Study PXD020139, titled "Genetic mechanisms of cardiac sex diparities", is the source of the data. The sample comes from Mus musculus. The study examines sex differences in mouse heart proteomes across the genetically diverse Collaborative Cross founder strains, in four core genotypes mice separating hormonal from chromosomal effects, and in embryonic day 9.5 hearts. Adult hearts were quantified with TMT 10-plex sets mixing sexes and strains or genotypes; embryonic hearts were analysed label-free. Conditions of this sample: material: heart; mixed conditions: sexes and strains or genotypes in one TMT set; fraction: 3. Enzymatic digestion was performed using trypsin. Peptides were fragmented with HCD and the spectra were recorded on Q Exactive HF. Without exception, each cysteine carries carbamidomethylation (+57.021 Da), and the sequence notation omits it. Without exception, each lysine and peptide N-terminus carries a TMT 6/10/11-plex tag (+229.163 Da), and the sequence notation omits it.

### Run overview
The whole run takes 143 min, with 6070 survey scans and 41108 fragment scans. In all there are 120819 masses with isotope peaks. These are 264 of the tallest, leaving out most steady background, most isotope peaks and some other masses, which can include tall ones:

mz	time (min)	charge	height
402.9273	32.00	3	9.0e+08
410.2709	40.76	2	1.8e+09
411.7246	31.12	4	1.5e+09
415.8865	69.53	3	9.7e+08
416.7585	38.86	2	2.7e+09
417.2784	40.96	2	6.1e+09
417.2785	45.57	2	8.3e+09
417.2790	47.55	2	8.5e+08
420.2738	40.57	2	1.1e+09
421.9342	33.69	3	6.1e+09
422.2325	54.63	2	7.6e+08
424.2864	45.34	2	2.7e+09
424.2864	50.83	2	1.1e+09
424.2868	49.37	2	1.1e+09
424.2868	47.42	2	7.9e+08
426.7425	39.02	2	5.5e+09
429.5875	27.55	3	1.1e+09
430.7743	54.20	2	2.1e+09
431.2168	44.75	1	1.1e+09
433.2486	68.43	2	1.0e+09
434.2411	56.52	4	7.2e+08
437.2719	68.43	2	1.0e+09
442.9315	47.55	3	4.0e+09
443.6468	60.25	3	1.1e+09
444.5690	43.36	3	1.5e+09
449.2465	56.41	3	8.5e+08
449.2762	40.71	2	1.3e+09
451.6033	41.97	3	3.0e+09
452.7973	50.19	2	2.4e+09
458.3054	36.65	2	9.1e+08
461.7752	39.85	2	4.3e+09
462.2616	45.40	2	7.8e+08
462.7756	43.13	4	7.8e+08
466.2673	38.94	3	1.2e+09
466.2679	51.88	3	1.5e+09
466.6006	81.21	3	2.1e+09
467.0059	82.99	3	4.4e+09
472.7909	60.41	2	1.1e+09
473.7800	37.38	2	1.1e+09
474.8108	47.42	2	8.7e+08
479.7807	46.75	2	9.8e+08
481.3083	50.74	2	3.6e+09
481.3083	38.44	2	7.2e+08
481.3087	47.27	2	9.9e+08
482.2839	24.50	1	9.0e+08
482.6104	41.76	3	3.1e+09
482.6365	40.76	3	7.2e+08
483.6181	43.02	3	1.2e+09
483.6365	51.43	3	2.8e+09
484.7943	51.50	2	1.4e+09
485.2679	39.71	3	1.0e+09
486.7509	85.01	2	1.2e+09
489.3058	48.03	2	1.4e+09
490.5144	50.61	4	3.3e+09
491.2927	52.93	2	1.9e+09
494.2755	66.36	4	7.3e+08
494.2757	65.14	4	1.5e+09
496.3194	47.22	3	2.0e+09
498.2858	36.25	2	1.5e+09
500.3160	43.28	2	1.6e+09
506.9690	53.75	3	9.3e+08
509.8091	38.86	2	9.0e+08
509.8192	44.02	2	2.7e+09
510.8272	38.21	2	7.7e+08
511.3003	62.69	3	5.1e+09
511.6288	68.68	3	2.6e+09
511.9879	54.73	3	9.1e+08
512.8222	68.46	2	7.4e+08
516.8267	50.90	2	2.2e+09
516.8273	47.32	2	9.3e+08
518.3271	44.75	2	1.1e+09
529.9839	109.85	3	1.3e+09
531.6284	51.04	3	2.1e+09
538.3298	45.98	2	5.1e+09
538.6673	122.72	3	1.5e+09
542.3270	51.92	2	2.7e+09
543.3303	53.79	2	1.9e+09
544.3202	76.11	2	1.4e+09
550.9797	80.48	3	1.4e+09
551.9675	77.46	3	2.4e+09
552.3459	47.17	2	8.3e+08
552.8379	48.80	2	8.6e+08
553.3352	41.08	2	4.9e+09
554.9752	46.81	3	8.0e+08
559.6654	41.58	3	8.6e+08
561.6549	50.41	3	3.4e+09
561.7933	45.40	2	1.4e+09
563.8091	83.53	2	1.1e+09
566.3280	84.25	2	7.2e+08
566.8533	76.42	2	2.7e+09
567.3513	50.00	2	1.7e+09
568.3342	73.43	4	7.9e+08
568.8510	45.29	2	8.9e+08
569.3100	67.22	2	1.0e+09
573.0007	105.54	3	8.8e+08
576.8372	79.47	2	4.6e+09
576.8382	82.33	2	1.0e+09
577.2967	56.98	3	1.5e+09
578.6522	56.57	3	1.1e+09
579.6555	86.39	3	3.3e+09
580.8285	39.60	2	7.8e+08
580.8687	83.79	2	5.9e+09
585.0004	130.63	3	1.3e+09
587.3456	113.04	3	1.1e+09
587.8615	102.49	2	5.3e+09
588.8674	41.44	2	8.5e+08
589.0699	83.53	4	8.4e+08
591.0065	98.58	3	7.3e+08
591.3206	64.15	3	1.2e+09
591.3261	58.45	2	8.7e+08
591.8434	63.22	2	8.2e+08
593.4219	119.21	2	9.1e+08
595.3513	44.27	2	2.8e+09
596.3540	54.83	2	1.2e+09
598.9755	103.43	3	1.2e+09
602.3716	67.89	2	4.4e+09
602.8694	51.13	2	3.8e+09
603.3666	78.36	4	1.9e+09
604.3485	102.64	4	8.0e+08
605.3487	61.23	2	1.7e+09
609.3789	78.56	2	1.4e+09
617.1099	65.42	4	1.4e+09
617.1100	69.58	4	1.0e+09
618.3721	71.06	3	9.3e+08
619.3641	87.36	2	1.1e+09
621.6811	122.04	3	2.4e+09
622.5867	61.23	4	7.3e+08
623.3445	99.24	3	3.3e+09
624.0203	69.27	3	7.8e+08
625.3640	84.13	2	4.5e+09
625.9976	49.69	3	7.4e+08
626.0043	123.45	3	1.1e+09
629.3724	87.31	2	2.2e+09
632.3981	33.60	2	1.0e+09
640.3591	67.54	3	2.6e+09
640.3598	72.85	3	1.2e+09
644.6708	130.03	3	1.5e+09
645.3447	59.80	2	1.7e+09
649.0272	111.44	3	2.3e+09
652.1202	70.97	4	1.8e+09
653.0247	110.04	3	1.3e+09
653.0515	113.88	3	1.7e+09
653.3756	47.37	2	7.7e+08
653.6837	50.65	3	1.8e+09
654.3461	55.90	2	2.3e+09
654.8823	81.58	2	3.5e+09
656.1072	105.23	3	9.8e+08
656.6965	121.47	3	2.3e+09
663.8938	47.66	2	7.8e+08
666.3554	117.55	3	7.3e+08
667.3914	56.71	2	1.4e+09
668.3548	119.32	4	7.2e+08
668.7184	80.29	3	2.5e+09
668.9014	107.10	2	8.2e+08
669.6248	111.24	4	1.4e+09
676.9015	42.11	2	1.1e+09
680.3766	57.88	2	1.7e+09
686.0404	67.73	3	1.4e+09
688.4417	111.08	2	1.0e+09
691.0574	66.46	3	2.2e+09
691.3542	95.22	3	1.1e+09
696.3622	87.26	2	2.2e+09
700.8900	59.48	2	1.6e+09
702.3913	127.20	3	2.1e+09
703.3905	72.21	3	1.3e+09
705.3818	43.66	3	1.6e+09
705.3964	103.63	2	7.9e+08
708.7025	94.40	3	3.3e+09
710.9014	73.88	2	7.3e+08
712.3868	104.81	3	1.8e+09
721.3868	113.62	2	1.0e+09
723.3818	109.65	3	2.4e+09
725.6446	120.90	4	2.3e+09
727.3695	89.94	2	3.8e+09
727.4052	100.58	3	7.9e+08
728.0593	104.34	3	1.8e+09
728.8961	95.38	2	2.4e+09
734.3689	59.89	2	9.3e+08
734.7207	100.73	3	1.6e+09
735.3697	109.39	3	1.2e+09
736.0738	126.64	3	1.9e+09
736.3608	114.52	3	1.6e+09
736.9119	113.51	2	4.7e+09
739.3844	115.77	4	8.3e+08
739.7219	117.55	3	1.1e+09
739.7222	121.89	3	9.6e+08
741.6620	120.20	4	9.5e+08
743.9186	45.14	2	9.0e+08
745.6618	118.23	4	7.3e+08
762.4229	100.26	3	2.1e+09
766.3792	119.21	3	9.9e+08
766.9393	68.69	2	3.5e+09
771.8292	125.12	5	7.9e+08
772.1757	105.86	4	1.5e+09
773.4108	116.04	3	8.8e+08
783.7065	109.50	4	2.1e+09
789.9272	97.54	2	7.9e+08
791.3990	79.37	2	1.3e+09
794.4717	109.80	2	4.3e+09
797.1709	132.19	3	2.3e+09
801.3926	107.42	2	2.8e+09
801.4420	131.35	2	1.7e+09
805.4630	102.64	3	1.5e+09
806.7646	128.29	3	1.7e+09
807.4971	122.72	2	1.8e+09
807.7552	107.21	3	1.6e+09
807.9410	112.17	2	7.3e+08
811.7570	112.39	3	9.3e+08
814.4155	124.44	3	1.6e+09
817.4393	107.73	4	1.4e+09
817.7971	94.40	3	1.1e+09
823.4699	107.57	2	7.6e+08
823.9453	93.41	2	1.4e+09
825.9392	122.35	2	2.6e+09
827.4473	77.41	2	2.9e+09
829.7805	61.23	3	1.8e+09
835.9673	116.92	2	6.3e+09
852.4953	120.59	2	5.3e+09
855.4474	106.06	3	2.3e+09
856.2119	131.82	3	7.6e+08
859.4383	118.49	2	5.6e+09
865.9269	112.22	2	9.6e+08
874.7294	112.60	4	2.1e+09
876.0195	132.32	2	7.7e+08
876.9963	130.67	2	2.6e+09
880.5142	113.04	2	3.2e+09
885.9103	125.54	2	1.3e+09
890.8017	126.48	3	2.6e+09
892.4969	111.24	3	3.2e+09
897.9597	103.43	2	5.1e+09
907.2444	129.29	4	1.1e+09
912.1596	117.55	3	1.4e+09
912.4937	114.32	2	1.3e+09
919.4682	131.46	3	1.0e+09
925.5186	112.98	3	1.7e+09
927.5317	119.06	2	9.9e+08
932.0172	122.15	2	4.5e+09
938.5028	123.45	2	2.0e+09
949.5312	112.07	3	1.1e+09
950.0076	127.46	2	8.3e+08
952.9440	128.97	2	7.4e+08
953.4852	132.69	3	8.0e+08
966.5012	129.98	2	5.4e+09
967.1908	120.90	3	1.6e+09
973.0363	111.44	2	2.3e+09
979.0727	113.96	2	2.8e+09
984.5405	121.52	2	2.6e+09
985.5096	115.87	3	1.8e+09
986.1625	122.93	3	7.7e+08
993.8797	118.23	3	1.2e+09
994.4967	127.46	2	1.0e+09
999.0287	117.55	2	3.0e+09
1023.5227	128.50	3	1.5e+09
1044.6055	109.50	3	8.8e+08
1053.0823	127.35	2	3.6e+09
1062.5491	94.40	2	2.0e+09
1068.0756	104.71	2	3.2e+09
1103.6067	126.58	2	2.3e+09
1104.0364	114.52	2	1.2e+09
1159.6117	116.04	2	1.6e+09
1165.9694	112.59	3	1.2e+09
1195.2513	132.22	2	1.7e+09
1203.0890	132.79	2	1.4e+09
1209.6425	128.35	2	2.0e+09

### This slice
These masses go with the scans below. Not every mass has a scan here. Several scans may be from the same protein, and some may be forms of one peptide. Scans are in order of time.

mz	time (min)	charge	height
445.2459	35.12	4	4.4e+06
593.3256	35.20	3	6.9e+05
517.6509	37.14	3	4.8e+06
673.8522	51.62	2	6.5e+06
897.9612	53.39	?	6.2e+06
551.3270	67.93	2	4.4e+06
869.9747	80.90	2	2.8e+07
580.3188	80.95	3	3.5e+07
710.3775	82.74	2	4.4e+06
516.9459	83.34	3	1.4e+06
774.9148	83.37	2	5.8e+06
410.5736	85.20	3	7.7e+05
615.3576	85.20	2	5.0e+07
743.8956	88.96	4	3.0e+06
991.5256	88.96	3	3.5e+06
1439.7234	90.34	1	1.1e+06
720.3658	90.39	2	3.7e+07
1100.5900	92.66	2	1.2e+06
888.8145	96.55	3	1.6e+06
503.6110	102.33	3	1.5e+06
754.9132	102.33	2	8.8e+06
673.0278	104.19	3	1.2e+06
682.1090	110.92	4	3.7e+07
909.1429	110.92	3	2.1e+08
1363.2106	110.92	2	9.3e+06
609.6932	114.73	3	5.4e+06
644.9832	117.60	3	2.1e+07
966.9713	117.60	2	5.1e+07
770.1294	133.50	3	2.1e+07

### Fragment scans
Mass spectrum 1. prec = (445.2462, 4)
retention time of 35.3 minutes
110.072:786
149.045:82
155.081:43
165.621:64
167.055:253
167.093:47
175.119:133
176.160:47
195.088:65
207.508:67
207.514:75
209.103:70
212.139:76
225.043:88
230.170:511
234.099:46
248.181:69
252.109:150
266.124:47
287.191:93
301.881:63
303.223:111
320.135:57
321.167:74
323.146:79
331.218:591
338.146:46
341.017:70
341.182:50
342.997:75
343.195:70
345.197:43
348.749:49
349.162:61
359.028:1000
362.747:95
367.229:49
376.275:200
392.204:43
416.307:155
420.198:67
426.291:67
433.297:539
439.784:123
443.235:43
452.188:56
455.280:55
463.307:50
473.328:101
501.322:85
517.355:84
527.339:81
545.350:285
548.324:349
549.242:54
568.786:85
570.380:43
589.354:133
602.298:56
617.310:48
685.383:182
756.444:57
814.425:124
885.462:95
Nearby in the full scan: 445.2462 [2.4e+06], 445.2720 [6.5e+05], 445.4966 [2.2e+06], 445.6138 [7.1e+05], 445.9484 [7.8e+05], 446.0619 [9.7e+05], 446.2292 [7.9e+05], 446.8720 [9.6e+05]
Peak assignments:
- y1 +K, 376.275
- y2 +G, 433.297
- y3 +D, 548.324
- y4 +H, 685.383
- y4²⁺, 343.195
- y5 +E, 814.425
- y6 +A, 885.462
- y6²⁺, 443.235
- y9²⁺ +GGH, 568.786
- y10²⁺ +P, 617.310
- b1 +T, 331.218
- b3 +LT, 545.350
- b6 +PGG, 756.444
- b2-H2O, 426.291
- b3-H2O, 527.339
- a1, 303.223
- a2, 416.307
- a3, 517.355
- int PG, 155.081
- int GH-CO, 167.093
- int GH, 195.088
- int HA, 209.103
- int GGH, 252.109
- int GHA, 266.124
- int HAE-H2O, 320.135
- int GGHA, 323.146
- int HAE, 338.146
- int PGGH, 349.162
- int PGGHA, 420.198
- int PGGHAE, 549.242
- imm(H), 110.072
- cleaved tag, 230.170
Sequence: TLTPGGHAEHDGK - secure, 99%

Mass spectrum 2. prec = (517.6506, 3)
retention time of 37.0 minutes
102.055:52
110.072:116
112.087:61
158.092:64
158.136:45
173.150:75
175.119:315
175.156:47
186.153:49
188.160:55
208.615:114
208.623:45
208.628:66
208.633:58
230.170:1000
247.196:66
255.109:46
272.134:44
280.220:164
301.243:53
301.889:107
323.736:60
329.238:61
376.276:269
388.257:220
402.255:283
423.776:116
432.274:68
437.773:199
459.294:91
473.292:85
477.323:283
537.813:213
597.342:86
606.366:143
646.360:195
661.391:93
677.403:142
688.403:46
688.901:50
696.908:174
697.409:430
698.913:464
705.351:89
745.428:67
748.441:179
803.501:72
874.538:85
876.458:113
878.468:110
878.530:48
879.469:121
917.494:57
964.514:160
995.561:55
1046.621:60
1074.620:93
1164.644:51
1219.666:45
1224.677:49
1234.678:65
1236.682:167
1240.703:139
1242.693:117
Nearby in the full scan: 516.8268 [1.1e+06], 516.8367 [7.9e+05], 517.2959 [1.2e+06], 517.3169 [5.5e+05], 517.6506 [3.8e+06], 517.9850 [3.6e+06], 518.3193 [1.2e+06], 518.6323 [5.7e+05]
Peak assignments:
- y1 +K, 376.276
- y2 +T, 477.323
- y3 +E, 606.366
- y4 +A, 677.403
- y5 +A, 748.441
- y7 +SE, 964.514
- b3 +KSE, 803.501
- b3²⁺, 402.255
- b4 +A, 874.538
- b4²⁺, 437.773
- b5²⁺ +A, 473.292
- b6 +E, 1074.620
- b6²⁺, 537.813
- a6, 1046.621
- imm(E), 102.055
- cleaved tag, 230.170
Sequence: KSEAAETK - secure, 99%

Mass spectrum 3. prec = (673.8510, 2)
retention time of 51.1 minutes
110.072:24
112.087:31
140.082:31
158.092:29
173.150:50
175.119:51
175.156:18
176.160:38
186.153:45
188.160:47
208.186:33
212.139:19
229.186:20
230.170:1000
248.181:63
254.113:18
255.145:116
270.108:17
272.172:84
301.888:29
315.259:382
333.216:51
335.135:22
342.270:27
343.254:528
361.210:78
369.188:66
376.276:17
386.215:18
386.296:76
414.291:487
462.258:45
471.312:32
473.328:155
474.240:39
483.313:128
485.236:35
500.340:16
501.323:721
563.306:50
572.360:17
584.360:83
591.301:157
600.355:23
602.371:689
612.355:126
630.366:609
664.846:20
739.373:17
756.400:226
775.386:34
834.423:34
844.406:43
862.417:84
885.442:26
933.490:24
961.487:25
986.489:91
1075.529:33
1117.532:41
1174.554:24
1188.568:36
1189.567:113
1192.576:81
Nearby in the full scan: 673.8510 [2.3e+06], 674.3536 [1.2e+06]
Peak assignments:
- y1 +R, 175.119
- y2 +P, 272.172
- y3 +N, 386.215
- y7, 756.400
- y8 +E, 885.442
- y9 +T, 986.489
- b1 +M, 361.210
- b2 +T, 462.258
- b3 +E, 591.301
- b5 +PS, 775.386
- b6 +S, 862.417
- b7 +V, 961.487
- b8 +N, 1075.529
- y1-NH3, 158.092
- y2-NH3, 255.145
- y3-NH3, 369.188
- y7-NH3, 739.373
- y9-NH3²⁺, 485.236
- b6-H2O, 844.406
- a1, 333.216
- a3, 563.306
- a6, 834.423
- a7, 933.490
- precursor-H2O²⁺, 664.846
- imm(R-NH3), 112.087
- cleaved tag, 230.170
Sequence: MTEPSSVNPR - secure, 99%

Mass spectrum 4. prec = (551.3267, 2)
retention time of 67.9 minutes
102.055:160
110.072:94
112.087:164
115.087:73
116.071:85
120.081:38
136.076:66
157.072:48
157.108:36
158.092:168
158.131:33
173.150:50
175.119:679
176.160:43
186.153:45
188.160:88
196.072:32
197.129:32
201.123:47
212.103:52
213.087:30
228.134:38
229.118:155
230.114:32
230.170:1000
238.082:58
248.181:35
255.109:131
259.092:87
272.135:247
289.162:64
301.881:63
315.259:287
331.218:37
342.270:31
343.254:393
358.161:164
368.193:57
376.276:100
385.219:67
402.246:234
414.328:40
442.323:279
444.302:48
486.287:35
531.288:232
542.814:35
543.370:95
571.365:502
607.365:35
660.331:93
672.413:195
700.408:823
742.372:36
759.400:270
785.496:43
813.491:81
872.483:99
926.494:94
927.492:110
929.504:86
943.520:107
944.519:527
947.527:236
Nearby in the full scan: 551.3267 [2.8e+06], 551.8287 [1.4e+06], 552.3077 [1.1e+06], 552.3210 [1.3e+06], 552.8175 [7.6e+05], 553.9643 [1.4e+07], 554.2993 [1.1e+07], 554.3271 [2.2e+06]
Peak assignments:
- y1 +R, 175.119
- y2 +N, 289.162
- y3 +I, 402.246
- y4 +E, 531.288
- y5 +E, 660.331
- y6 +V, 759.400
- b1 +I, 343.254
- b2 +V, 442.323
- b3 +E, 571.365
- b4 +E, 700.408
- b5 +I, 813.491
- y1-H2O, 157.108
- y1-NH3, 158.092
- y2-NH3, 272.135
- y3-NH3, 385.219
- y6-NH3, 742.372
- a1, 315.259
- a2, 414.328
- a3, 543.370
- a4, 672.413
- a5, 785.496
- precursor-NH3²⁺, 542.814
- int VE-CO, 201.123
- int IN, 228.134
- int VE, 229.118
- int EE, 259.092
- int VEE, 358.161
- imm(E), 102.055
- imm(R-NH3), 112.087
- cleaved tag, 230.170
Sequence: IVEEINR - uncertain, 50%; LVEEINR - uncertain, 50%
I/L variants: identical fragment masses.

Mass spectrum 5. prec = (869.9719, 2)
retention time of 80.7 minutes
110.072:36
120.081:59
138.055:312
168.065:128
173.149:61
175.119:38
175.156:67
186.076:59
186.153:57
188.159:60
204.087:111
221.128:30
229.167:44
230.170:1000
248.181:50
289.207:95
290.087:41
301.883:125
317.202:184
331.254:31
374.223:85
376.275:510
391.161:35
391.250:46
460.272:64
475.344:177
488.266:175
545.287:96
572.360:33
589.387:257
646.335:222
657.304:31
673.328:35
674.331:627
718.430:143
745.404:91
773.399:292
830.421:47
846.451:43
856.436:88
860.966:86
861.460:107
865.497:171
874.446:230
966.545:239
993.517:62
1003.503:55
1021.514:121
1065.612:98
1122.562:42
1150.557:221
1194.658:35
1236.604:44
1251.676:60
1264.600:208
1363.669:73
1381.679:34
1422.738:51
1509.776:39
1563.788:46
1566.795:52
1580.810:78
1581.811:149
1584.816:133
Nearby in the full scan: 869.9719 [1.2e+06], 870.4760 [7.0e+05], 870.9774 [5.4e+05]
Peak assignments:
- y1 +K, 376.275
- y2 +V, 475.344
- y3 +N, 589.387
- y4 +E, 718.430
- y5 +F, 865.497
- y6 +T, 966.545
- y7 +V, 1065.612
- y8 +E, 1194.658
- y9 +G, 1251.676
- y11 +GN, 1422.738
- b1 +S, 317.202
- b2 +G, 374.223
- b3 +N, 488.266
- b4 +G, 545.287
- b5 +E, 674.331
- b6 +V, 773.399
- b7 +T, 874.446
- b8 +F, 1021.514
- b9 +E, 1150.557
- b10 +N, 1264.600
- b11 +V, 1363.669
- y3-NH3, 572.360
- b5-NH3, 657.304
- b7-H2O, 856.436
- b8-H2O, 1003.503
- a1, 289.207
- a3, 460.272
- a5, 646.335
- a6, 745.404
- a7, 846.451
- a8, 993.517
- a9, 1122.562
- a10, 1236.604
- precursor-H2O²⁺, 860.966
- precursor-NH3²⁺, 861.460
- int FEN, 391.161
- imm(F), 120.081
- cleaved tag, 230.170
Sequence: SGNGEVTFENVK - secure, 99%

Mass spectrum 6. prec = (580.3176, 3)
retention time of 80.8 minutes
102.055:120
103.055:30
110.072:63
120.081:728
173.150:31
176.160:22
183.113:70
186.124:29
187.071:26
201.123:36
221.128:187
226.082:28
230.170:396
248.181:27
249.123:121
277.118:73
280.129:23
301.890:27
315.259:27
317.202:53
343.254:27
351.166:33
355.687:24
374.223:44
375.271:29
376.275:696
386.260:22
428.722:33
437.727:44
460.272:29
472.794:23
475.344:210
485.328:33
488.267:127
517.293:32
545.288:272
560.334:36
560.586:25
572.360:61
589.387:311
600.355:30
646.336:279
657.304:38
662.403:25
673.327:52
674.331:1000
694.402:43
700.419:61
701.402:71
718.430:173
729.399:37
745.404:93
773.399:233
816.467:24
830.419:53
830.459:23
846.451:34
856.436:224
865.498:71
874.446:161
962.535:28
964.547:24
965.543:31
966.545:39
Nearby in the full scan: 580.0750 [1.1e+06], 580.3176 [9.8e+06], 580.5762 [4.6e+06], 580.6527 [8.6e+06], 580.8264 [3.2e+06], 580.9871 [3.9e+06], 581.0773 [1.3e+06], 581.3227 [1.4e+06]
The same neutral mass as scan 5, in a different charge state and at about the same time. Shared peaks include that scan's b6, b7, y1, y2, y3, y4, y5 and y6.
Peak assignments:
- y1 +K, 376.275
- y2 +V, 475.344
- y3 +N, 589.387
- y4 +E, 718.430
- y5 +F, 865.498
- y6 +T, 966.545
- b1 +S, 317.202
- b2 +G, 374.223
- b3 +N, 488.267
- b4 +G, 545.288
- b5 +E, 674.331
- b6 +V, 773.399
- b7 +T, 874.446
- y3-NH3, 572.360
- y4-H2O, 700.419
- y4-NH3, 701.402
- b5-NH3, 657.304
- b7-H2O, 856.436
- a3, 460.272
- a4, 517.293
- a5, 646.336
- a6, 745.404
- a7, 846.451
- int VT-H2O, 183.113
- int GE, 187.071
- int VT, 201.123
- int TF-CO, 221.128
- int TF, 249.123
- int FE, 277.118
- imm(E), 102.055
- imm(F), 120.081
- cleaved tag, 230.170
Sequence: SGNGEVTFENVK - secure, 99%

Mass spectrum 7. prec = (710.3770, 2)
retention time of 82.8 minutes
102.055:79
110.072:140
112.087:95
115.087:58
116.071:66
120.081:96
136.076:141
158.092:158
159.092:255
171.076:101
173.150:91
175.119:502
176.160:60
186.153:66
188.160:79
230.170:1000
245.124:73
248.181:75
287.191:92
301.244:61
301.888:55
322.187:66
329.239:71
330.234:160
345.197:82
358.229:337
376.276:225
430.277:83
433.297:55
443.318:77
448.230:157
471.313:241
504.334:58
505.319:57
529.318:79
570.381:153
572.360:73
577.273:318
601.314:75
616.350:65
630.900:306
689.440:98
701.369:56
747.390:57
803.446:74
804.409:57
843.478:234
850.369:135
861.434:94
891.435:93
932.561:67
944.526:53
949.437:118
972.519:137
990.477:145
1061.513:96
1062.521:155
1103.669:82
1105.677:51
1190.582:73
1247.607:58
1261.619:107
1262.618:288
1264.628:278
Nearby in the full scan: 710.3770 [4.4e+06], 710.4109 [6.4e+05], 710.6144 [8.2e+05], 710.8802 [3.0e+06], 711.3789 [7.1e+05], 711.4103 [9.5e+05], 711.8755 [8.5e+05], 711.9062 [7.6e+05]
Peak assignments:
- y1 +R, 175.119
- y4 +ALA, 430.277
- y9, 891.435
- b1 +G, 287.191
- b3 +LE, 529.318
- b4 +S, 616.350
- b5 +M, 747.390
- b6 +G, 804.409
- b7 +G, 861.434
- b8 +E, 990.477
- b9 +A, 1061.513
- y1-NH3, 158.092
- precursor-H2O²⁺, 701.369
- imm(E), 102.055
- imm(R-NH3), 112.087
- cleaved tag, 230.170
Sequence: GLESMGGEALAR - secure, 99%

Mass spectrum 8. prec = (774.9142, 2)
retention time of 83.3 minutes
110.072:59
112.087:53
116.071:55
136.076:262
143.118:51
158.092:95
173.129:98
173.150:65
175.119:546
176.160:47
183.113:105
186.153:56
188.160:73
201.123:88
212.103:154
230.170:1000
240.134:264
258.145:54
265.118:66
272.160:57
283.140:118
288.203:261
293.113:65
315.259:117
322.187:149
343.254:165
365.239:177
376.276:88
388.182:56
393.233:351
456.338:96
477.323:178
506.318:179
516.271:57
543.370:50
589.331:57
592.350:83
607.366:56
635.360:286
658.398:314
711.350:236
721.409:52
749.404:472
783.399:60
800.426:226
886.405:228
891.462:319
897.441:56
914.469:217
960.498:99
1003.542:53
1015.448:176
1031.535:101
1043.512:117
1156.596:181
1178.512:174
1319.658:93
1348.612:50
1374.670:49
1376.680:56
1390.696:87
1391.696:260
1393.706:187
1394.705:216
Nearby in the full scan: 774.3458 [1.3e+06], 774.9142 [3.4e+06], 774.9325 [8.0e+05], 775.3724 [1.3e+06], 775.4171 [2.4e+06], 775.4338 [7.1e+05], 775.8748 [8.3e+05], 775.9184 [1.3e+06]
Peak assignments:
- y1 +R, 175.119
- y5, 589.331
- y7 +PN, 800.426
- y8 +N, 914.469
- y9 +E, 1043.512
- y10 +L, 1156.596
- b1 +Y, 393.233
- b2 +L, 506.318
- b3 +E, 635.360
- b4 +N, 749.404
- b6 +PN, 960.498
- b7 +A, 1031.535
- y1-NH3, 158.092
- y3-NH3, 388.182
- y7-NH3, 783.399
- y8-NH3, 897.441
- a1, 365.239
- a3, 607.366
- a4, 721.409
- a7, 1003.542
- int PNA, 283.140
- imm(R-NH3), 112.087
- imm(Y), 136.076
- cleaved tag, 230.170
Sequence: YLENPNALTER - secure, 99%

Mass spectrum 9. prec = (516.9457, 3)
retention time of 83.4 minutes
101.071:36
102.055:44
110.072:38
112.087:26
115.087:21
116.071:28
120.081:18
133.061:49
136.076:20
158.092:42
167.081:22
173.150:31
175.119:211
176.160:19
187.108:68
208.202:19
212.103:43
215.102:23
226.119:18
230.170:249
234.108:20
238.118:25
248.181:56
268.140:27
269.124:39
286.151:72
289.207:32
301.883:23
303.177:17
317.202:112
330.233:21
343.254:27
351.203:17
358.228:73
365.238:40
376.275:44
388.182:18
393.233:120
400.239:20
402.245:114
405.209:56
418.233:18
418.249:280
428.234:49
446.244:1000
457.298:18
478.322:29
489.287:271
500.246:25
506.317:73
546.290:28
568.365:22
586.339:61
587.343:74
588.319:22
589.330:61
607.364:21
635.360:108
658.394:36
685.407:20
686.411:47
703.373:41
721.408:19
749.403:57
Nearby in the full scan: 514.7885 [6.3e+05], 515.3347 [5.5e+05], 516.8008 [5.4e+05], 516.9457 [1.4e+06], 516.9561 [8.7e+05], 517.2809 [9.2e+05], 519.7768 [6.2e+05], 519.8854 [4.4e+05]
Same neutral mass as scan 8, at another charge and at about the same time. The peaks in common include scan 8's b1, b2, b3, b4, y1 and y5.
Peak assignments:
- y1 +R, 175.119
- y3 +TE, 405.209
- y5 +AL, 589.330
- y6 +N, 703.373
- b1 +Y, 393.233
- b2 +L, 506.317
- b3 +E, 635.360
- b4 +N, 749.403
- y1-NH3, 158.092
- y2-H2O, 286.151
- y3-NH3, 388.182
- a1, 365.238
- a2, 478.322
- a3, 607.364
- a4, 721.408
- imm(E), 102.055
- imm(R-NH3), 112.087
- imm(Y), 136.076
- cleaved tag, 230.170
Sequence: YLENPNALTER - secure, 99%

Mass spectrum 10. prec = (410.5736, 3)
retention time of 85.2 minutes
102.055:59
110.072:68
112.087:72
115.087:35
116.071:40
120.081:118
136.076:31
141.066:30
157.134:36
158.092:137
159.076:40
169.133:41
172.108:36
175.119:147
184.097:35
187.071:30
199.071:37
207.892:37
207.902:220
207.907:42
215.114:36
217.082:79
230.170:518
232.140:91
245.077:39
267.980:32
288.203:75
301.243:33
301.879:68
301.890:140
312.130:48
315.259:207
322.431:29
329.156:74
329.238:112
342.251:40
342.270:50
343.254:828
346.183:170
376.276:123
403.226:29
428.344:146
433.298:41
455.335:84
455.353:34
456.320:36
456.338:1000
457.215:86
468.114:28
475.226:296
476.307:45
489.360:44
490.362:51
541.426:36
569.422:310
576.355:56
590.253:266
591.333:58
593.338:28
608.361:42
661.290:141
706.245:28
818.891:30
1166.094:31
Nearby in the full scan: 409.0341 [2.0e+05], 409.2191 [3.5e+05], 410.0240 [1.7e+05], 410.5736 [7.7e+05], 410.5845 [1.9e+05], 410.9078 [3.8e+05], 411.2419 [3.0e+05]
Peak assignments:
- y1 +R, 175.119
- y2 +G, 232.140
- y3 +N, 346.183
- y4 +E, 475.226
- y5 +D, 590.253
- y6 +A, 661.290
- b1 +L, 343.254
- b2 +L, 456.338
- b3 +L, 569.422
- y1-NH3, 158.092
- y2-NH3, 215.114
- y3-NH3, 329.156
- y4-H2O, 457.215
- a1, 315.259
- a2, 428.344
- a3, 541.426
- int AD-CO, 159.076
- int AD, 187.071
- int DE-CO, 217.082
- int DE, 245.077
- imm(E), 102.055
- imm(R-NH3), 112.087
- cleaved tag, 230.170
Sequence: LLLADENGR - secure, 99%

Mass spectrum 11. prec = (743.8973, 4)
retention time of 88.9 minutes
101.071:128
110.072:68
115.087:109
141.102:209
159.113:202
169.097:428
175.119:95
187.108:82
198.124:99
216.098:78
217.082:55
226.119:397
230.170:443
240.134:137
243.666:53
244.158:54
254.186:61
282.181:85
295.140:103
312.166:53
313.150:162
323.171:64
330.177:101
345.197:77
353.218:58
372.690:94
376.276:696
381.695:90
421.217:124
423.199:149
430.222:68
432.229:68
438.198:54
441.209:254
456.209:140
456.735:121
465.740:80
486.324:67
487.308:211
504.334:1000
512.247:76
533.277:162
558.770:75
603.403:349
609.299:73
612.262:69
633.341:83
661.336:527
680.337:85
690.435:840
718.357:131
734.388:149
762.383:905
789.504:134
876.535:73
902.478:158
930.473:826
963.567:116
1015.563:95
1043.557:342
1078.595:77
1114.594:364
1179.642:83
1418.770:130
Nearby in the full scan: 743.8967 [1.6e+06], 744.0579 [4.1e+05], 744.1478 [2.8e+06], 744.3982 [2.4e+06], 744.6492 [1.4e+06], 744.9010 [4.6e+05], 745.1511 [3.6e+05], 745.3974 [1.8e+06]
Peak assignments:
- y1 +K, 376.276
- y2 +Q, 504.334
- y3 +V, 603.403
- y4 +S, 690.435
- y5 +V, 789.504
- y6 +S, 876.535
- y7 +S, 963.567
- y8 +D, 1078.595
- y9 +T, 1179.642
- y12 +PAA, 1418.770
- b1 +D, 345.197
- b2 +S, 432.229
- b3 +T, 533.277
- b4 +Q, 661.336
- b5 +T, 762.383
- b7 +PA, 930.473
- b8 +I, 1043.557
- b9 +A, 1114.594
- y2-H2O, 486.324
- y2-NH3, 487.308
- y2-NH3²⁺, 244.158
- a4, 633.341
- a5, 734.388
- a7, 902.478
- a8, 1015.563
- int PA-CO, 141.102
- int SV-CO, 159.113
- int PA, 169.097
- int SV, 187.108
- int PQ-CO, 198.124
- int QS, 216.098
- int TD, 217.082
- int PQ, 226.119
- int PAA, 240.134
- int PAI, 282.181
- int PQS-H2O, 295.140
- int PQS, 313.150
- int PAIA, 353.218
- int PQSQ, 441.209
- int PAATD, 456.209
- int PQSQPA, 609.299
- imm(Q), 101.071
- cleaved tag, 230.170
Sequence: DSTQTPAIAPQSQPAATDSSVSVQK - secure, 99%

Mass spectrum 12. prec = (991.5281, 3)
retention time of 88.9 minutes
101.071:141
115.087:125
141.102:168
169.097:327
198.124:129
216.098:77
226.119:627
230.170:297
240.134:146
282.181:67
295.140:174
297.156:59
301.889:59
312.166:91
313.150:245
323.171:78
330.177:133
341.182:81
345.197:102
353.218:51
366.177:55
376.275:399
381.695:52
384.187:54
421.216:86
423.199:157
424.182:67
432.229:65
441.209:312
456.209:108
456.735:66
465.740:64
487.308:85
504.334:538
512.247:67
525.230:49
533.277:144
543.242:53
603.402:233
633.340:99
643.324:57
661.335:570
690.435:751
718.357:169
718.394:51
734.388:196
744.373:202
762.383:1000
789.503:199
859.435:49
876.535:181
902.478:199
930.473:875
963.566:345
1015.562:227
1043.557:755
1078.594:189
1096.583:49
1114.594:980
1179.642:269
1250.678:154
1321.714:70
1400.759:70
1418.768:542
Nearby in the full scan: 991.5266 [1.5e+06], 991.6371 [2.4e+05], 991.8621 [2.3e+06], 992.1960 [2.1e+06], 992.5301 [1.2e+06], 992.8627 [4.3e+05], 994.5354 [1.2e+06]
Same neutral mass as scan 11, in a different charge state and at about the same time. The peaks in common include that scan's y3, y4, y5, y6, y7, y8, y9 and y12.
Peak assignments:
- y1 +K, 376.275
- y2 +Q, 504.334
- y3 +V, 603.402
- y4 +S, 690.435
- y5 +V, 789.503
- y6 +S, 876.535
- y7 +S, 963.566
- y8 +D, 1078.594
- y9 +T, 1179.642
- y10 +A, 1250.678
- y11 +A, 1321.714
- y12 +P, 1418.768
- b1 +D, 345.197
- b2 +S, 432.229
- b3 +T, 533.277
- b4 +Q, 661.335
- b5 +T, 762.383
- b6 +P, 859.435
- b7 +A, 930.473
- b8 +I, 1043.557
- b9 +A, 1114.594
- y2-NH3, 487.308
- y12-H2O, 1400.759
- b4-H2O, 643.324
- b5-H2O, 744.373
- b9-H2O, 1096.583
- a4, 633.340
- a5, 734.388
- a7, 902.478
- a8, 1015.562
- int PA-CO, 141.102
- int PA, 169.097
- int PQ-CO, 198.124
- int QS, 216.098
- int PQ, 226.119
- int PAA, 240.134
- int PAI, 282.181
- int PQS-H2O, 295.140
- int APQ, 297.156
- int PQS, 313.150
- int PAAT, 341.182
- int PAIA, 353.218
- int APQS, 384.187
- int PQSQ, 441.209
- int PAATD, 456.209
- int PAATDS, 543.242
- imm(Q), 101.071
- cleaved tag, 230.170
Sequence: DSTQTPAIAPQSQPAATDSSVSVQK - secure, 99%

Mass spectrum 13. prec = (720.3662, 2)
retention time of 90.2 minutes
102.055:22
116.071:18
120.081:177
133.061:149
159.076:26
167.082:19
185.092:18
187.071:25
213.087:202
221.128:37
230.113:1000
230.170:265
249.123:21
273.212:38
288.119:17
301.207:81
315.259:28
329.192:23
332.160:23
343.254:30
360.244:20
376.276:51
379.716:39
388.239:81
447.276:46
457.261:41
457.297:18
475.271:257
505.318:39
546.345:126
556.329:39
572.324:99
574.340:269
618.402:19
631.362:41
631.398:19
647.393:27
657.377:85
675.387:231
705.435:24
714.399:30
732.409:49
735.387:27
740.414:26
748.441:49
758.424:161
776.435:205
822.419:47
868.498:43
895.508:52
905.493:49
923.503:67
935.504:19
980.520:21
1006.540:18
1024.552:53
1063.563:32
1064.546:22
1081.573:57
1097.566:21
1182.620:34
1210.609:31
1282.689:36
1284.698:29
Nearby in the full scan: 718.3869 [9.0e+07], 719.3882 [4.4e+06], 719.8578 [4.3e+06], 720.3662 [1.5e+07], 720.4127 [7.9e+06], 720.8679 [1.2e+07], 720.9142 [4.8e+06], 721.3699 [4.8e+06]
Peak assignments:
- y1 +N, 133.061
- y2 +P, 230.113
- b1 +A, 301.207
- b2 +S, 388.239
- b3 +S, 475.271
- b4 +V, 574.340
- b5 +T, 675.387
- b6 +T, 776.435
- b7 +F, 923.503
- b8 +T, 1024.552
- b9 +G, 1081.573
- b10 +E, 1210.609
- y2-NH3, 213.087
- b3-H2O, 457.261
- b4-H2O, 556.329
- b5-H2O, 657.377
- b6-H2O, 758.424
- b7-H2O, 905.493
- b8-H2O, 1006.540
- b9-H2O, 1063.563
- a1, 273.212
- a2, 360.244
- a3, 447.276
- a4, 546.345
- a5, 647.393
- a6, 748.441
- a7, 895.508
- a10, 1182.620
- int TG, 159.076
- int GE, 187.071
- int TF-CO, 221.128
- int TF, 249.123
- int TGE, 288.119
- imm(E), 102.055
- imm(F), 120.081
- cleaved tag, 230.170
Sequence: ASSVTTFTGEPN - secure, 99%

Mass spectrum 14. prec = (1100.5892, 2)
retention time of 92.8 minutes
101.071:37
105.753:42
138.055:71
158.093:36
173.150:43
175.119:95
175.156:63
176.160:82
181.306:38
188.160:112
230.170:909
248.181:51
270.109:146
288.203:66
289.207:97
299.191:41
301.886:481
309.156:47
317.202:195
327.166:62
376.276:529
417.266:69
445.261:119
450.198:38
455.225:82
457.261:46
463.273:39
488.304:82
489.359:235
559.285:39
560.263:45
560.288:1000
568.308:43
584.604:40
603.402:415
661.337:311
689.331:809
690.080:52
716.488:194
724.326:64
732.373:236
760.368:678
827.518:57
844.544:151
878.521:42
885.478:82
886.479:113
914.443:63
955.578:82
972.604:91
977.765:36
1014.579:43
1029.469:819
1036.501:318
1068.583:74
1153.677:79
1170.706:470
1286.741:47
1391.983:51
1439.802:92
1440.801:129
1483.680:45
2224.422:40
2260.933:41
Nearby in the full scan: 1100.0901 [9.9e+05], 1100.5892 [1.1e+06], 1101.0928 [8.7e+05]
Peak assignments:
- y1 +K, 376.276
- y2 +L, 489.359
- y3 +N, 603.402
- y4 +L, 716.488
- y5 +Q, 844.544
- y6 +Q, 972.604
- y8 +PT, 1170.706
- y11 +PGD, 1439.802
- b1 +S, 317.202
- b2 +Q, 445.261
- b3 +D, 560.288
- b4 +E, 689.331
- b5 +A, 760.368
- b7 +PG, 914.443
- b8 +D, 1029.469
- b12, 1483.680
- y5-NH3, 827.518
- y6-NH3, 955.578
- y8-NH3, 1153.677
- a1, 289.207
- a2, 417.266
- a4, 661.337
- a5, 732.373
- int PGD, 270.109
- int PTQ-H2O, 309.156
- int PTQ, 327.166
- int PTQQ, 455.225
- int PTQQL, 568.308
- imm(Q), 101.071
- cleaved tag, 230.170
- y11+i, 1440.801
Sequence: SQDEAPGDPTQQLNLK isolated at M+1 - secure, 99%

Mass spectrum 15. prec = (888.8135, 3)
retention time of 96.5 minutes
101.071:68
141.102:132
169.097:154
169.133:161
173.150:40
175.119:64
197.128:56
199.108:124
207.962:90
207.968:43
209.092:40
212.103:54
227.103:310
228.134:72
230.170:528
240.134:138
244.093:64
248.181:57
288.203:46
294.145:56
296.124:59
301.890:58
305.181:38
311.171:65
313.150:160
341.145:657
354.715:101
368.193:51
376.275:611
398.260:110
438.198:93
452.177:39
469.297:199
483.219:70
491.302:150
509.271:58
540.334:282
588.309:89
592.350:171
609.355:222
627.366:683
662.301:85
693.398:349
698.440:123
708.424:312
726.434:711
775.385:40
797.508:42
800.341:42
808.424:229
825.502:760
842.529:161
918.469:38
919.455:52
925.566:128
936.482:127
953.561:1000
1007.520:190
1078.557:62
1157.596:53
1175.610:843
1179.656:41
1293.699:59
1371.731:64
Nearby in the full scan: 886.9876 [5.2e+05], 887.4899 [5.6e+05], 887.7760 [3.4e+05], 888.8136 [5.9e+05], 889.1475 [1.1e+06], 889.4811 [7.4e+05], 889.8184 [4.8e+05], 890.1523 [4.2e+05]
Peak assignments:
- y1 +K, 376.275
- y2 +D, 491.302
- y3 +T, 592.350
- y4 +T, 693.398
- y5 +D, 808.424
- y6 +Q, 936.482
- y7 +A, 1007.520
- y8 +A, 1078.557
- y9 +P, 1175.610
- y9²⁺, 588.309
- y11 +PV, 1371.731
- b2 +PA, 398.260
- b3 +A, 469.297
- b4 +A, 540.334
- b5 +S, 627.366
- b6 +V, 726.434
- b7 +V, 825.502
- b8 +Q, 953.561
- b10 +PE, 1179.656
- b11 +N, 1293.699
- y6-H2O, 918.469
- y6-NH3, 919.455
- y9-H2O, 1157.596
- b5-H2O, 609.355
- b6-H2O, 708.424
- a6, 698.440
- a7, 797.508
- a8, 925.566
- int PA-CO, 141.102
- int PA, 169.097
- int PV-CO, 169.133
- int PV, 197.128
- int PE-CO, 199.108
- int PE-H2O, 209.092
- int NP, 212.103
- int PE, 227.103
- int VQ, 228.134
- int PAA, 240.134
- int EN, 244.093
- int NPV, 311.171
- int PEN, 341.145
- int PAAQ, 368.193
- int PENP, 438.198
- int PAAQD, 483.219
- imm(Q), 101.071
- cleaved tag, 230.170
Sequence: PAAASVVQPENPVPAAQDTTDK - secure, 99%

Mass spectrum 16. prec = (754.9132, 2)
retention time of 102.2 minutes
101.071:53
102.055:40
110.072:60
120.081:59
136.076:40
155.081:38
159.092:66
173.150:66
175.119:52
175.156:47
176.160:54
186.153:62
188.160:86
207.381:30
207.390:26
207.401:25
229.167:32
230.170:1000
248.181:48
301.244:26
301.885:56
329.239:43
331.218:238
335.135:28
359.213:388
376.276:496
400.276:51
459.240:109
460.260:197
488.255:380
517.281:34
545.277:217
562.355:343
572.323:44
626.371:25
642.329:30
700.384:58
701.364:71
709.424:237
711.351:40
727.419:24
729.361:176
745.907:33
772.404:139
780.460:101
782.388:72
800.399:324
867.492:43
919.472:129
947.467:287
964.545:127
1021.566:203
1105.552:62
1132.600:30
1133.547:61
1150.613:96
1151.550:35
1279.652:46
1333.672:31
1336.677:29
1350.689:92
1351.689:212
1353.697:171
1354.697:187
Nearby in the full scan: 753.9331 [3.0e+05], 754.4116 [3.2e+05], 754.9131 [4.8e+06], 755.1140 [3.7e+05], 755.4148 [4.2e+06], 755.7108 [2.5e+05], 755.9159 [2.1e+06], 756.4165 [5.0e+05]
Peak assignments:
- y1 +K, 376.276
- y2 +W, 562.355
- y3 +F, 709.424
- y4 +A, 780.460
- y5 +S, 867.492
- y6 +P, 964.545
- y7 +G, 1021.566
- y8 +E, 1150.613
- b1 +E, 359.213
- b2 +E, 488.255
- b3 +G, 545.277
- b4 +P, 642.329
- b5 +S, 729.361
- b6 +A, 800.399
- b7 +F, 947.467
- b8 +W, 1133.547
- y8-H2O, 1132.600
- b5-H2O, 711.351
- b6-H2O, 782.388
- a1, 331.218
- a2, 460.260
- a3, 517.281
- a5, 701.364
- a6, 772.404
- a7, 919.472
- a8, 1105.552
- precursor-H2O²⁺, 745.907
- int GP, 155.081
- imm(E), 102.055
- imm(F), 120.081
- imm(W), 159.092
- cleaved tag, 230.170
Sequence: EEGPSAFWK - secure, 99%

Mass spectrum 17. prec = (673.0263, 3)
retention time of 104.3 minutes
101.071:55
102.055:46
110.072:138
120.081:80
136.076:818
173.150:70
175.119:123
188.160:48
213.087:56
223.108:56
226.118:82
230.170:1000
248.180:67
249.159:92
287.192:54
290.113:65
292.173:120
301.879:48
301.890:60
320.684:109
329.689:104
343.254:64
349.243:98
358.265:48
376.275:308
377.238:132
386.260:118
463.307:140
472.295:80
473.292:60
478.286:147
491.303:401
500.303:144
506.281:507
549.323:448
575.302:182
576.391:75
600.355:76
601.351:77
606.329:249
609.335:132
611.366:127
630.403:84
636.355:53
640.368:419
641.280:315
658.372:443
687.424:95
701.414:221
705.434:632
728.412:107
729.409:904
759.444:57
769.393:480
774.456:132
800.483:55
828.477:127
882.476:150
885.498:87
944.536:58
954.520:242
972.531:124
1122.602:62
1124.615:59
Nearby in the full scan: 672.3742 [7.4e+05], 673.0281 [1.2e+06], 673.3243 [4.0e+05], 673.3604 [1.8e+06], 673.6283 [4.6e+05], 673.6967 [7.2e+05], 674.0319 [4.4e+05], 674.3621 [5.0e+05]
Peak assignments:
- y2 +KD, 491.303
- y3 +D, 606.329
- y4 +Y, 769.393
- y5 +I, 882.476
- b1 +G, 287.192
- b2 +V, 386.260
- b3 +N, 500.303
- b4 +T, 601.351
- b5 +G, 658.372
- b6 +A, 729.409
- b7 +V, 828.477
- b8 +G, 885.498
- b9 +S, 972.531
- y2-H2O, 473.292
- b9-H2O, 954.520
- a2, 358.265
- a6, 701.414
- a7, 800.483
- a9, 944.536
- int YDK, 636.355
- imm(Y), 136.076
- cleaved tag, 230.170
Sequence: GVNTGAVGSYIYDKD - secure, 99%

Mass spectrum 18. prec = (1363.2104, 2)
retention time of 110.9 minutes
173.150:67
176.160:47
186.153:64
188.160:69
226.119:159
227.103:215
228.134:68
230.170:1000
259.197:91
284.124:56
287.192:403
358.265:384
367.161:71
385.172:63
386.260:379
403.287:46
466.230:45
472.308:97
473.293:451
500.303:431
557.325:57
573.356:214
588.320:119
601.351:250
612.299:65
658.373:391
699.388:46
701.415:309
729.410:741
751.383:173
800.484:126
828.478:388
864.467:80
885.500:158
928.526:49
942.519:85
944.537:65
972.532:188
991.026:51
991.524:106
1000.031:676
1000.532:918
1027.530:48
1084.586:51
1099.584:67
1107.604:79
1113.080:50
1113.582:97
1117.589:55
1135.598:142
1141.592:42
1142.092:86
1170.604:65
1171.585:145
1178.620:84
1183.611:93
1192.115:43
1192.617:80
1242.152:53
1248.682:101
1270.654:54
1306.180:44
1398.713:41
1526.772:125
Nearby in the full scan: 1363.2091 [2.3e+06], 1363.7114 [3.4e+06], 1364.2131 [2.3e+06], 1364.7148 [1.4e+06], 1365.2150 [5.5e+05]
Relative to scan 17, the neutral mass is about 708.35 Da heavier. Recurring here: scan 17's b2, b3, b4, b5, b6, b7, b8 and b9.
Peak assignments:
- b1 +G, 287.192
- b2 +V, 386.260
- b3 +N, 500.303
- b4 +T, 601.351
- b5 +G, 658.373
- b6 +A, 729.410
- b7 +V, 828.478
- b8 +G, 885.500
- b9 +S, 972.532
- b10 +Y, 1135.598
- b11 +I, 1248.682
- b13 +YD, 1526.772
- b14²⁺ +K, 942.519
- b15²⁺ +D, 1000.031
- b17²⁺ +PE, 1113.080
- b18²⁺ +G, 1141.592
- b19²⁺ +T, 1192.115
- y2-H2O, 226.119
- y2-NH3, 227.103
- y6-H2O, 612.299
- b10-H2O, 1117.589
- b15-H2O²⁺, 991.026
- b15-NH3²⁺, 991.524
- b19-NH3²⁺, 1183.611
- a1, 259.197
- a2, 358.265
- a3, 472.308
- a4, 573.356
- a6, 701.415
- a7, 800.484
- a9, 944.537
- a10, 1107.604
- int VQ, 228.134
- int PEG, 284.124
- int PEGT, 385.172
- int DK, 473.293
- int DKD, 588.320
- int KDPE, 699.388
- int YDKD, 751.383
- cleaved tag, 230.170
- b15²⁺+i, 1000.532
- b17²⁺+i, 1113.582
- b18²⁺+i, 1142.092
- b19²⁺+i, 1192.617
Sequence: GVNTGAVGSYIYDKDPEGTVQP - secure, 99%

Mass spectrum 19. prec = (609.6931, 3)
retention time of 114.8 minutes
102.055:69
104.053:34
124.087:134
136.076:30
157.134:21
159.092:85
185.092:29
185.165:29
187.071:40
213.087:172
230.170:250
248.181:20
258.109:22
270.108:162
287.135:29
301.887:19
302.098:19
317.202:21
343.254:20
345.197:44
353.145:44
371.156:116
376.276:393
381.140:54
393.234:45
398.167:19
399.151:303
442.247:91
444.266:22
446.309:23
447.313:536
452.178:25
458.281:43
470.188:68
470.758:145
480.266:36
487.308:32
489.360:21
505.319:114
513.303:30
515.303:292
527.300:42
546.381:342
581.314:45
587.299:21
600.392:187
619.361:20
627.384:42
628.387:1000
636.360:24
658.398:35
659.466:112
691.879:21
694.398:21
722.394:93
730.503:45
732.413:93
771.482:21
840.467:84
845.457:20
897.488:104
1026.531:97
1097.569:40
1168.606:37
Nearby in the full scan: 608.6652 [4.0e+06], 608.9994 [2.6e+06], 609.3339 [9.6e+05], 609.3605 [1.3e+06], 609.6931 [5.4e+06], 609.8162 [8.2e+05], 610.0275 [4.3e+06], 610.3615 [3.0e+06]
Peak assignments:
- y1 +K, 376.276
- y2 +A, 447.313
- y3 +V, 546.381
- y4 +L, 659.466
- y5 +A, 730.503
- b1 +D, 345.197
- b2 +L, 458.281
- b3 +G, 515.303
- b4 +I, 628.387
- b6 +PD, 840.467
- b7 +G, 897.488
- b8 +E, 1026.531
- b9 +A, 1097.569
- b10 +A, 1168.606
- a1, 317.202
- a3, 487.308
- a4, 600.392
- int PD-CO, 185.092
- int GE, 187.071
- int PD, 213.087
- int GEA, 258.109
- int PDG, 270.108
- int DGE, 302.098
- int PDGE, 399.151
- int PDGEA, 470.188
- imm(E), 102.055
- cleaved tag, 230.170
Sequence: DLGIPDGEAALVAK - secure, 99%

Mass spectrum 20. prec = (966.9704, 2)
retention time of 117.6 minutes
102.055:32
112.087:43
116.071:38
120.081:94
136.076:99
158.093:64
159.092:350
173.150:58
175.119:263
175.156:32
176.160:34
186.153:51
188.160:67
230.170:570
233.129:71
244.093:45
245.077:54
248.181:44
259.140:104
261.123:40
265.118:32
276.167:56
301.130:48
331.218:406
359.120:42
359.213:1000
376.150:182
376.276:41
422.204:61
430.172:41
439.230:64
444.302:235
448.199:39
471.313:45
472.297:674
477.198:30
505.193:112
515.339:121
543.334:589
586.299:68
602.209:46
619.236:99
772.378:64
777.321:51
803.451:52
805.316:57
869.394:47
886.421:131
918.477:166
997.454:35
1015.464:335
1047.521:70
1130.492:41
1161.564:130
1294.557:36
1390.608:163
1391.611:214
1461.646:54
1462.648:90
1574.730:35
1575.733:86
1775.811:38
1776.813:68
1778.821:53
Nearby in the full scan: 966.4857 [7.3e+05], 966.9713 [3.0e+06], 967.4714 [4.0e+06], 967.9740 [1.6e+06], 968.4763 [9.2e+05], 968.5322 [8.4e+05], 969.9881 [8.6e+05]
Peak assignments:
- y1 +R, 175.119
- y2 +T, 276.167
- y3 +Y, 439.230
- y4 +F, 586.299
- y5 +W, 772.378
- y6 +N, 886.421
- y7 +E, 1015.464
- y8 +D, 1130.492
- y10 +PY, 1390.608
- y11 +A, 1461.646
- y12 +L, 1574.730
- b1 +E, 359.213
- b2 +L, 472.297
- b3 +A, 543.334
- b5 +PY, 803.451
- b6 +D, 918.477
- b7 +E, 1047.521
- b8 +N, 1161.564
- y1-NH3, 158.093
- y2-NH3, 259.140
- y3-NH3, 422.204
- y6-NH3, 869.394
- y7-H2O, 997.454
- a1, 331.218
- a2, 444.302
- a3, 515.339
- int PY-CO, 233.129
- int EN, 244.093
- int DE, 245.077
- int PY, 261.123
- int YT, 265.118
- int NW, 301.130
- int DEN, 359.120
- int PYD, 376.150
- int ENW, 430.172
- int NWF, 448.199
- int PYDE, 505.193
- int PYDEN, 619.236
- int PYDENW, 805.316
- imm(E), 102.055
- imm(R-NH3), 112.087
- imm(F), 120.081
- imm(Y), 136.076
- imm(W), 159.092
- cleaved tag, 230.170
- y10+i, 1391.611
- y11+i, 1462.648
Sequence: ELAPYDENWFYTR - secure, 99%

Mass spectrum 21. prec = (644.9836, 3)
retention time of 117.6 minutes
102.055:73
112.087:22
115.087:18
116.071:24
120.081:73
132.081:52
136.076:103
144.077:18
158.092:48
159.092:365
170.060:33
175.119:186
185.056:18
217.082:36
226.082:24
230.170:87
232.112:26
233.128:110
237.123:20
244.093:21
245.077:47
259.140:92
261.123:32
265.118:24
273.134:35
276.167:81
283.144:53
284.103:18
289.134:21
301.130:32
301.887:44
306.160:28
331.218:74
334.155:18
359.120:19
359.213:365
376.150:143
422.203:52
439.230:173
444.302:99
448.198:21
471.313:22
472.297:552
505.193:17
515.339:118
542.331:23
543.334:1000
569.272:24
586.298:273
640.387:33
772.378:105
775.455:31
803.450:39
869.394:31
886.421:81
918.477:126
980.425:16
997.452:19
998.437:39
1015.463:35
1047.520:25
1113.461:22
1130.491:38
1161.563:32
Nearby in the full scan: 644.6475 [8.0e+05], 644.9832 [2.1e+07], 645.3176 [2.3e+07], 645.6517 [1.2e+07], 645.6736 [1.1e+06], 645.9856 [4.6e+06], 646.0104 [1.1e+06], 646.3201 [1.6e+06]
Same neutral mass as scan 20, at another charge and at about the same time. Recurring here: scan 20's y1, y2, y3, y4, y5, y6, y7 and y8.
Peak assignments:
- y1 +R, 175.119
- y2 +T, 276.167
- y3 +Y, 439.230
- y4 +F, 586.298
- y5 +W, 772.378
- y6 +N, 886.421
- y7 +E, 1015.463
- y8 +D, 1130.491
- b1 +E, 359.213
- b2 +L, 472.297
- b3 +A, 543.334
- b4 +P, 640.387
- b5 +Y, 803.450
- b6 +D, 918.477
- b7 +E, 1047.520
- b8 +N, 1161.563
- y1-NH3, 158.092
- y2-NH3, 259.140
- y3-NH3, 422.203
- y4-NH3, 569.272
- y6-NH3, 869.394
- y7-H2O, 997.452
- y7-NH3, 998.437
- y8-NH3, 1113.461
- a1, 331.218
- a2, 444.302
- a3, 515.339
- a5, 775.455
- int DE-CO, 217.082
- int EN-H2O, 226.082
- int PY-CO, 233.128
- int YT-CO, 237.123
- int EN, 244.093
- int DE, 245.077
- int PY, 261.123
- int YT, 265.118
- int NW-CO, 273.134
- int NW, 301.130
- int WF-CO, 306.160
- int WF, 334.155
- int DEN, 359.120
- int PYD, 376.150
- int NWF, 448.198
- int PYDE, 505.193
- imm(E), 102.055
- imm(R-NH3), 112.087
- imm(F), 120.081
- imm(Y), 136.076
- imm(W), 159.092
- cleaved tag, 230.170
Sequence: ELAPYDENWFYTR - secure, 99%

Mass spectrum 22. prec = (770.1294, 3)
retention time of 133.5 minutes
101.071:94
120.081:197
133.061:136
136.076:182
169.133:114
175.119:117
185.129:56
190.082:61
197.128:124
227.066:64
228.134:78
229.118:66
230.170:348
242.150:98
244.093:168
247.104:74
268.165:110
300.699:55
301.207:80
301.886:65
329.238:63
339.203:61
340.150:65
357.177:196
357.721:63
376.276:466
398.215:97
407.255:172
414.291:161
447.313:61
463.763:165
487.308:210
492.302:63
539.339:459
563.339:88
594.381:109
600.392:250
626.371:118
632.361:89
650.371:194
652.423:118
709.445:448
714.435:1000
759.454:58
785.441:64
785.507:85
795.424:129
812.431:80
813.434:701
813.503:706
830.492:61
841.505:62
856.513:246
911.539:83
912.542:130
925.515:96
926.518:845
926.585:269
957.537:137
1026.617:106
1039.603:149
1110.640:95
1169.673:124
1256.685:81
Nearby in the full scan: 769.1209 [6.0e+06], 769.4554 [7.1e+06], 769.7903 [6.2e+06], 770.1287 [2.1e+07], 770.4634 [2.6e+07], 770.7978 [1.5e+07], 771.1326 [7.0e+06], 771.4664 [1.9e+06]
Peak assignments:
- y1 +K, 376.276
- y2 +Y, 539.339
- y3 +L, 652.423
- y4 +G, 709.445
- y5 +F, 856.513
- y7 +GL, 1026.617
- y14²⁺, 911.539
- b1 +V, 329.238
- b3 +SA, 487.308
- b4 +L, 600.392
- b5 +N, 714.435
- b6 +V, 813.503
- b7 +L, 926.585
- b9 +QD, 1169.673
- a6, 785.507
- int AL, 185.129
- int LN, 228.134
- int DL, 229.118
- int LQ, 242.150
- int QD, 244.093
- int LQD, 357.177
- imm(Q), 101.071
- imm(F), 120.081
- imm(Y), 136.076
- cleaved tag, 230.170
Sequence: VSALNVLQDLGLFGLYK - secure, 99%

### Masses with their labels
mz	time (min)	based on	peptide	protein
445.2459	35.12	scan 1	TLTPGGHAEHDGK	Crip2
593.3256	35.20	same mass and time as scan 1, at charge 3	TLTPGGHAEHDGK	Crip2
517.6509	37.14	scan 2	KSEAAETK	Map7d1
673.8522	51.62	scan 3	MTEPSSVNPR	Kank2
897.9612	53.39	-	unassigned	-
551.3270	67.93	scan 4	IVEEINR (I or L uncertain)	Fermt3 (or a close relative)
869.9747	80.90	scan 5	SGNGEVTFENVK	Slc25a12
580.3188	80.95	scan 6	SGNGEVTFENVK	Slc25a12
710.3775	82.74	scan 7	GLESMGGEALAR	Fmnl3
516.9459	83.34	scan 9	YLENPNALTER	Kank2
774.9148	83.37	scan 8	YLENPNALTER	Kank2
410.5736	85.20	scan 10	LLLADENGR	Slc25a12
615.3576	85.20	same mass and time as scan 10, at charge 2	LLLADENGR	Slc25a12
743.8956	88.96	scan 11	DSTQTPAIAPQSQPAATDSSVSVQK	Cpt2
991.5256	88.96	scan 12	DSTQTPAIAPQSQPAATDSSVSVQK	Cpt2
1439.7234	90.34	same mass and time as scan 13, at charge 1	ASSVTTFTGEPN	Crip2
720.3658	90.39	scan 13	ASSVTTFTGEPN	Crip2
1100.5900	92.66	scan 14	SQDEAPGDPTQQLNLK isolated at M+1	Fermt3
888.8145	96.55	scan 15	PAAASVVQPENPVPAAQDTTDK	Kank2
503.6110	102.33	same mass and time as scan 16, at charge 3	EEGPSAFWK	Slc25a12
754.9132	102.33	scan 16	EEGPSAFWK	Slc25a12
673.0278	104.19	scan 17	GVNTGAVGSYIYDKD	Crip2
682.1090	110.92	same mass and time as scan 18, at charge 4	GVNTGAVGSYIYDKDPEGTVQP	Crip2
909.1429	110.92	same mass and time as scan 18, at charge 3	GVNTGAVGSYIYDKDPEGTVQP	Crip2
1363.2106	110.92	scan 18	GVNTGAVGSYIYDKDPEGTVQP	Crip2
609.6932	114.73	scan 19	DLGIPDGEAALVAK	Kank2
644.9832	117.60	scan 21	ELAPYDENWFYTR	Rps19
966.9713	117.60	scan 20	ELAPYDENWFYTR	Rps19
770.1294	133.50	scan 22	VSALNVLQDLGLFGLYK	Slc25a12

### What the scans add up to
- Scans 1, 13, 17 and 18: 4 peptides of Cysteine-rich protein 2 (Crip2, Q9DCT8). These scans cover residues 38-50, 113-124 and 187-208 of its 208 residues.
- Scans 3, 8, 9, 15 and 19: 4 peptides of KN motif and ankyrin repeat domain-containing protein 2 (Kank2, Q8BX02). These scans cover residues 277-290, 420-451 and 596-606 of its 843 residues.
- Scans 4 and 14: 2 peptides of Fermitin family homolog 3 (Fermt3, Q8K1B8). These scans cover residues 49-55 and 386-401 of its 665 residues. 1 of the peptides could also come from a close relative.
- Scans 5, 6, 10, 16 and 22: 4 peptides of Electrogenic aspartate/glutamate antiporter SLC25A12, mitochondrial (Slc25a12, Q8BH59). These scans cover residues 101-112, 466-482, 507-515 and 570-578 of its 677 residues.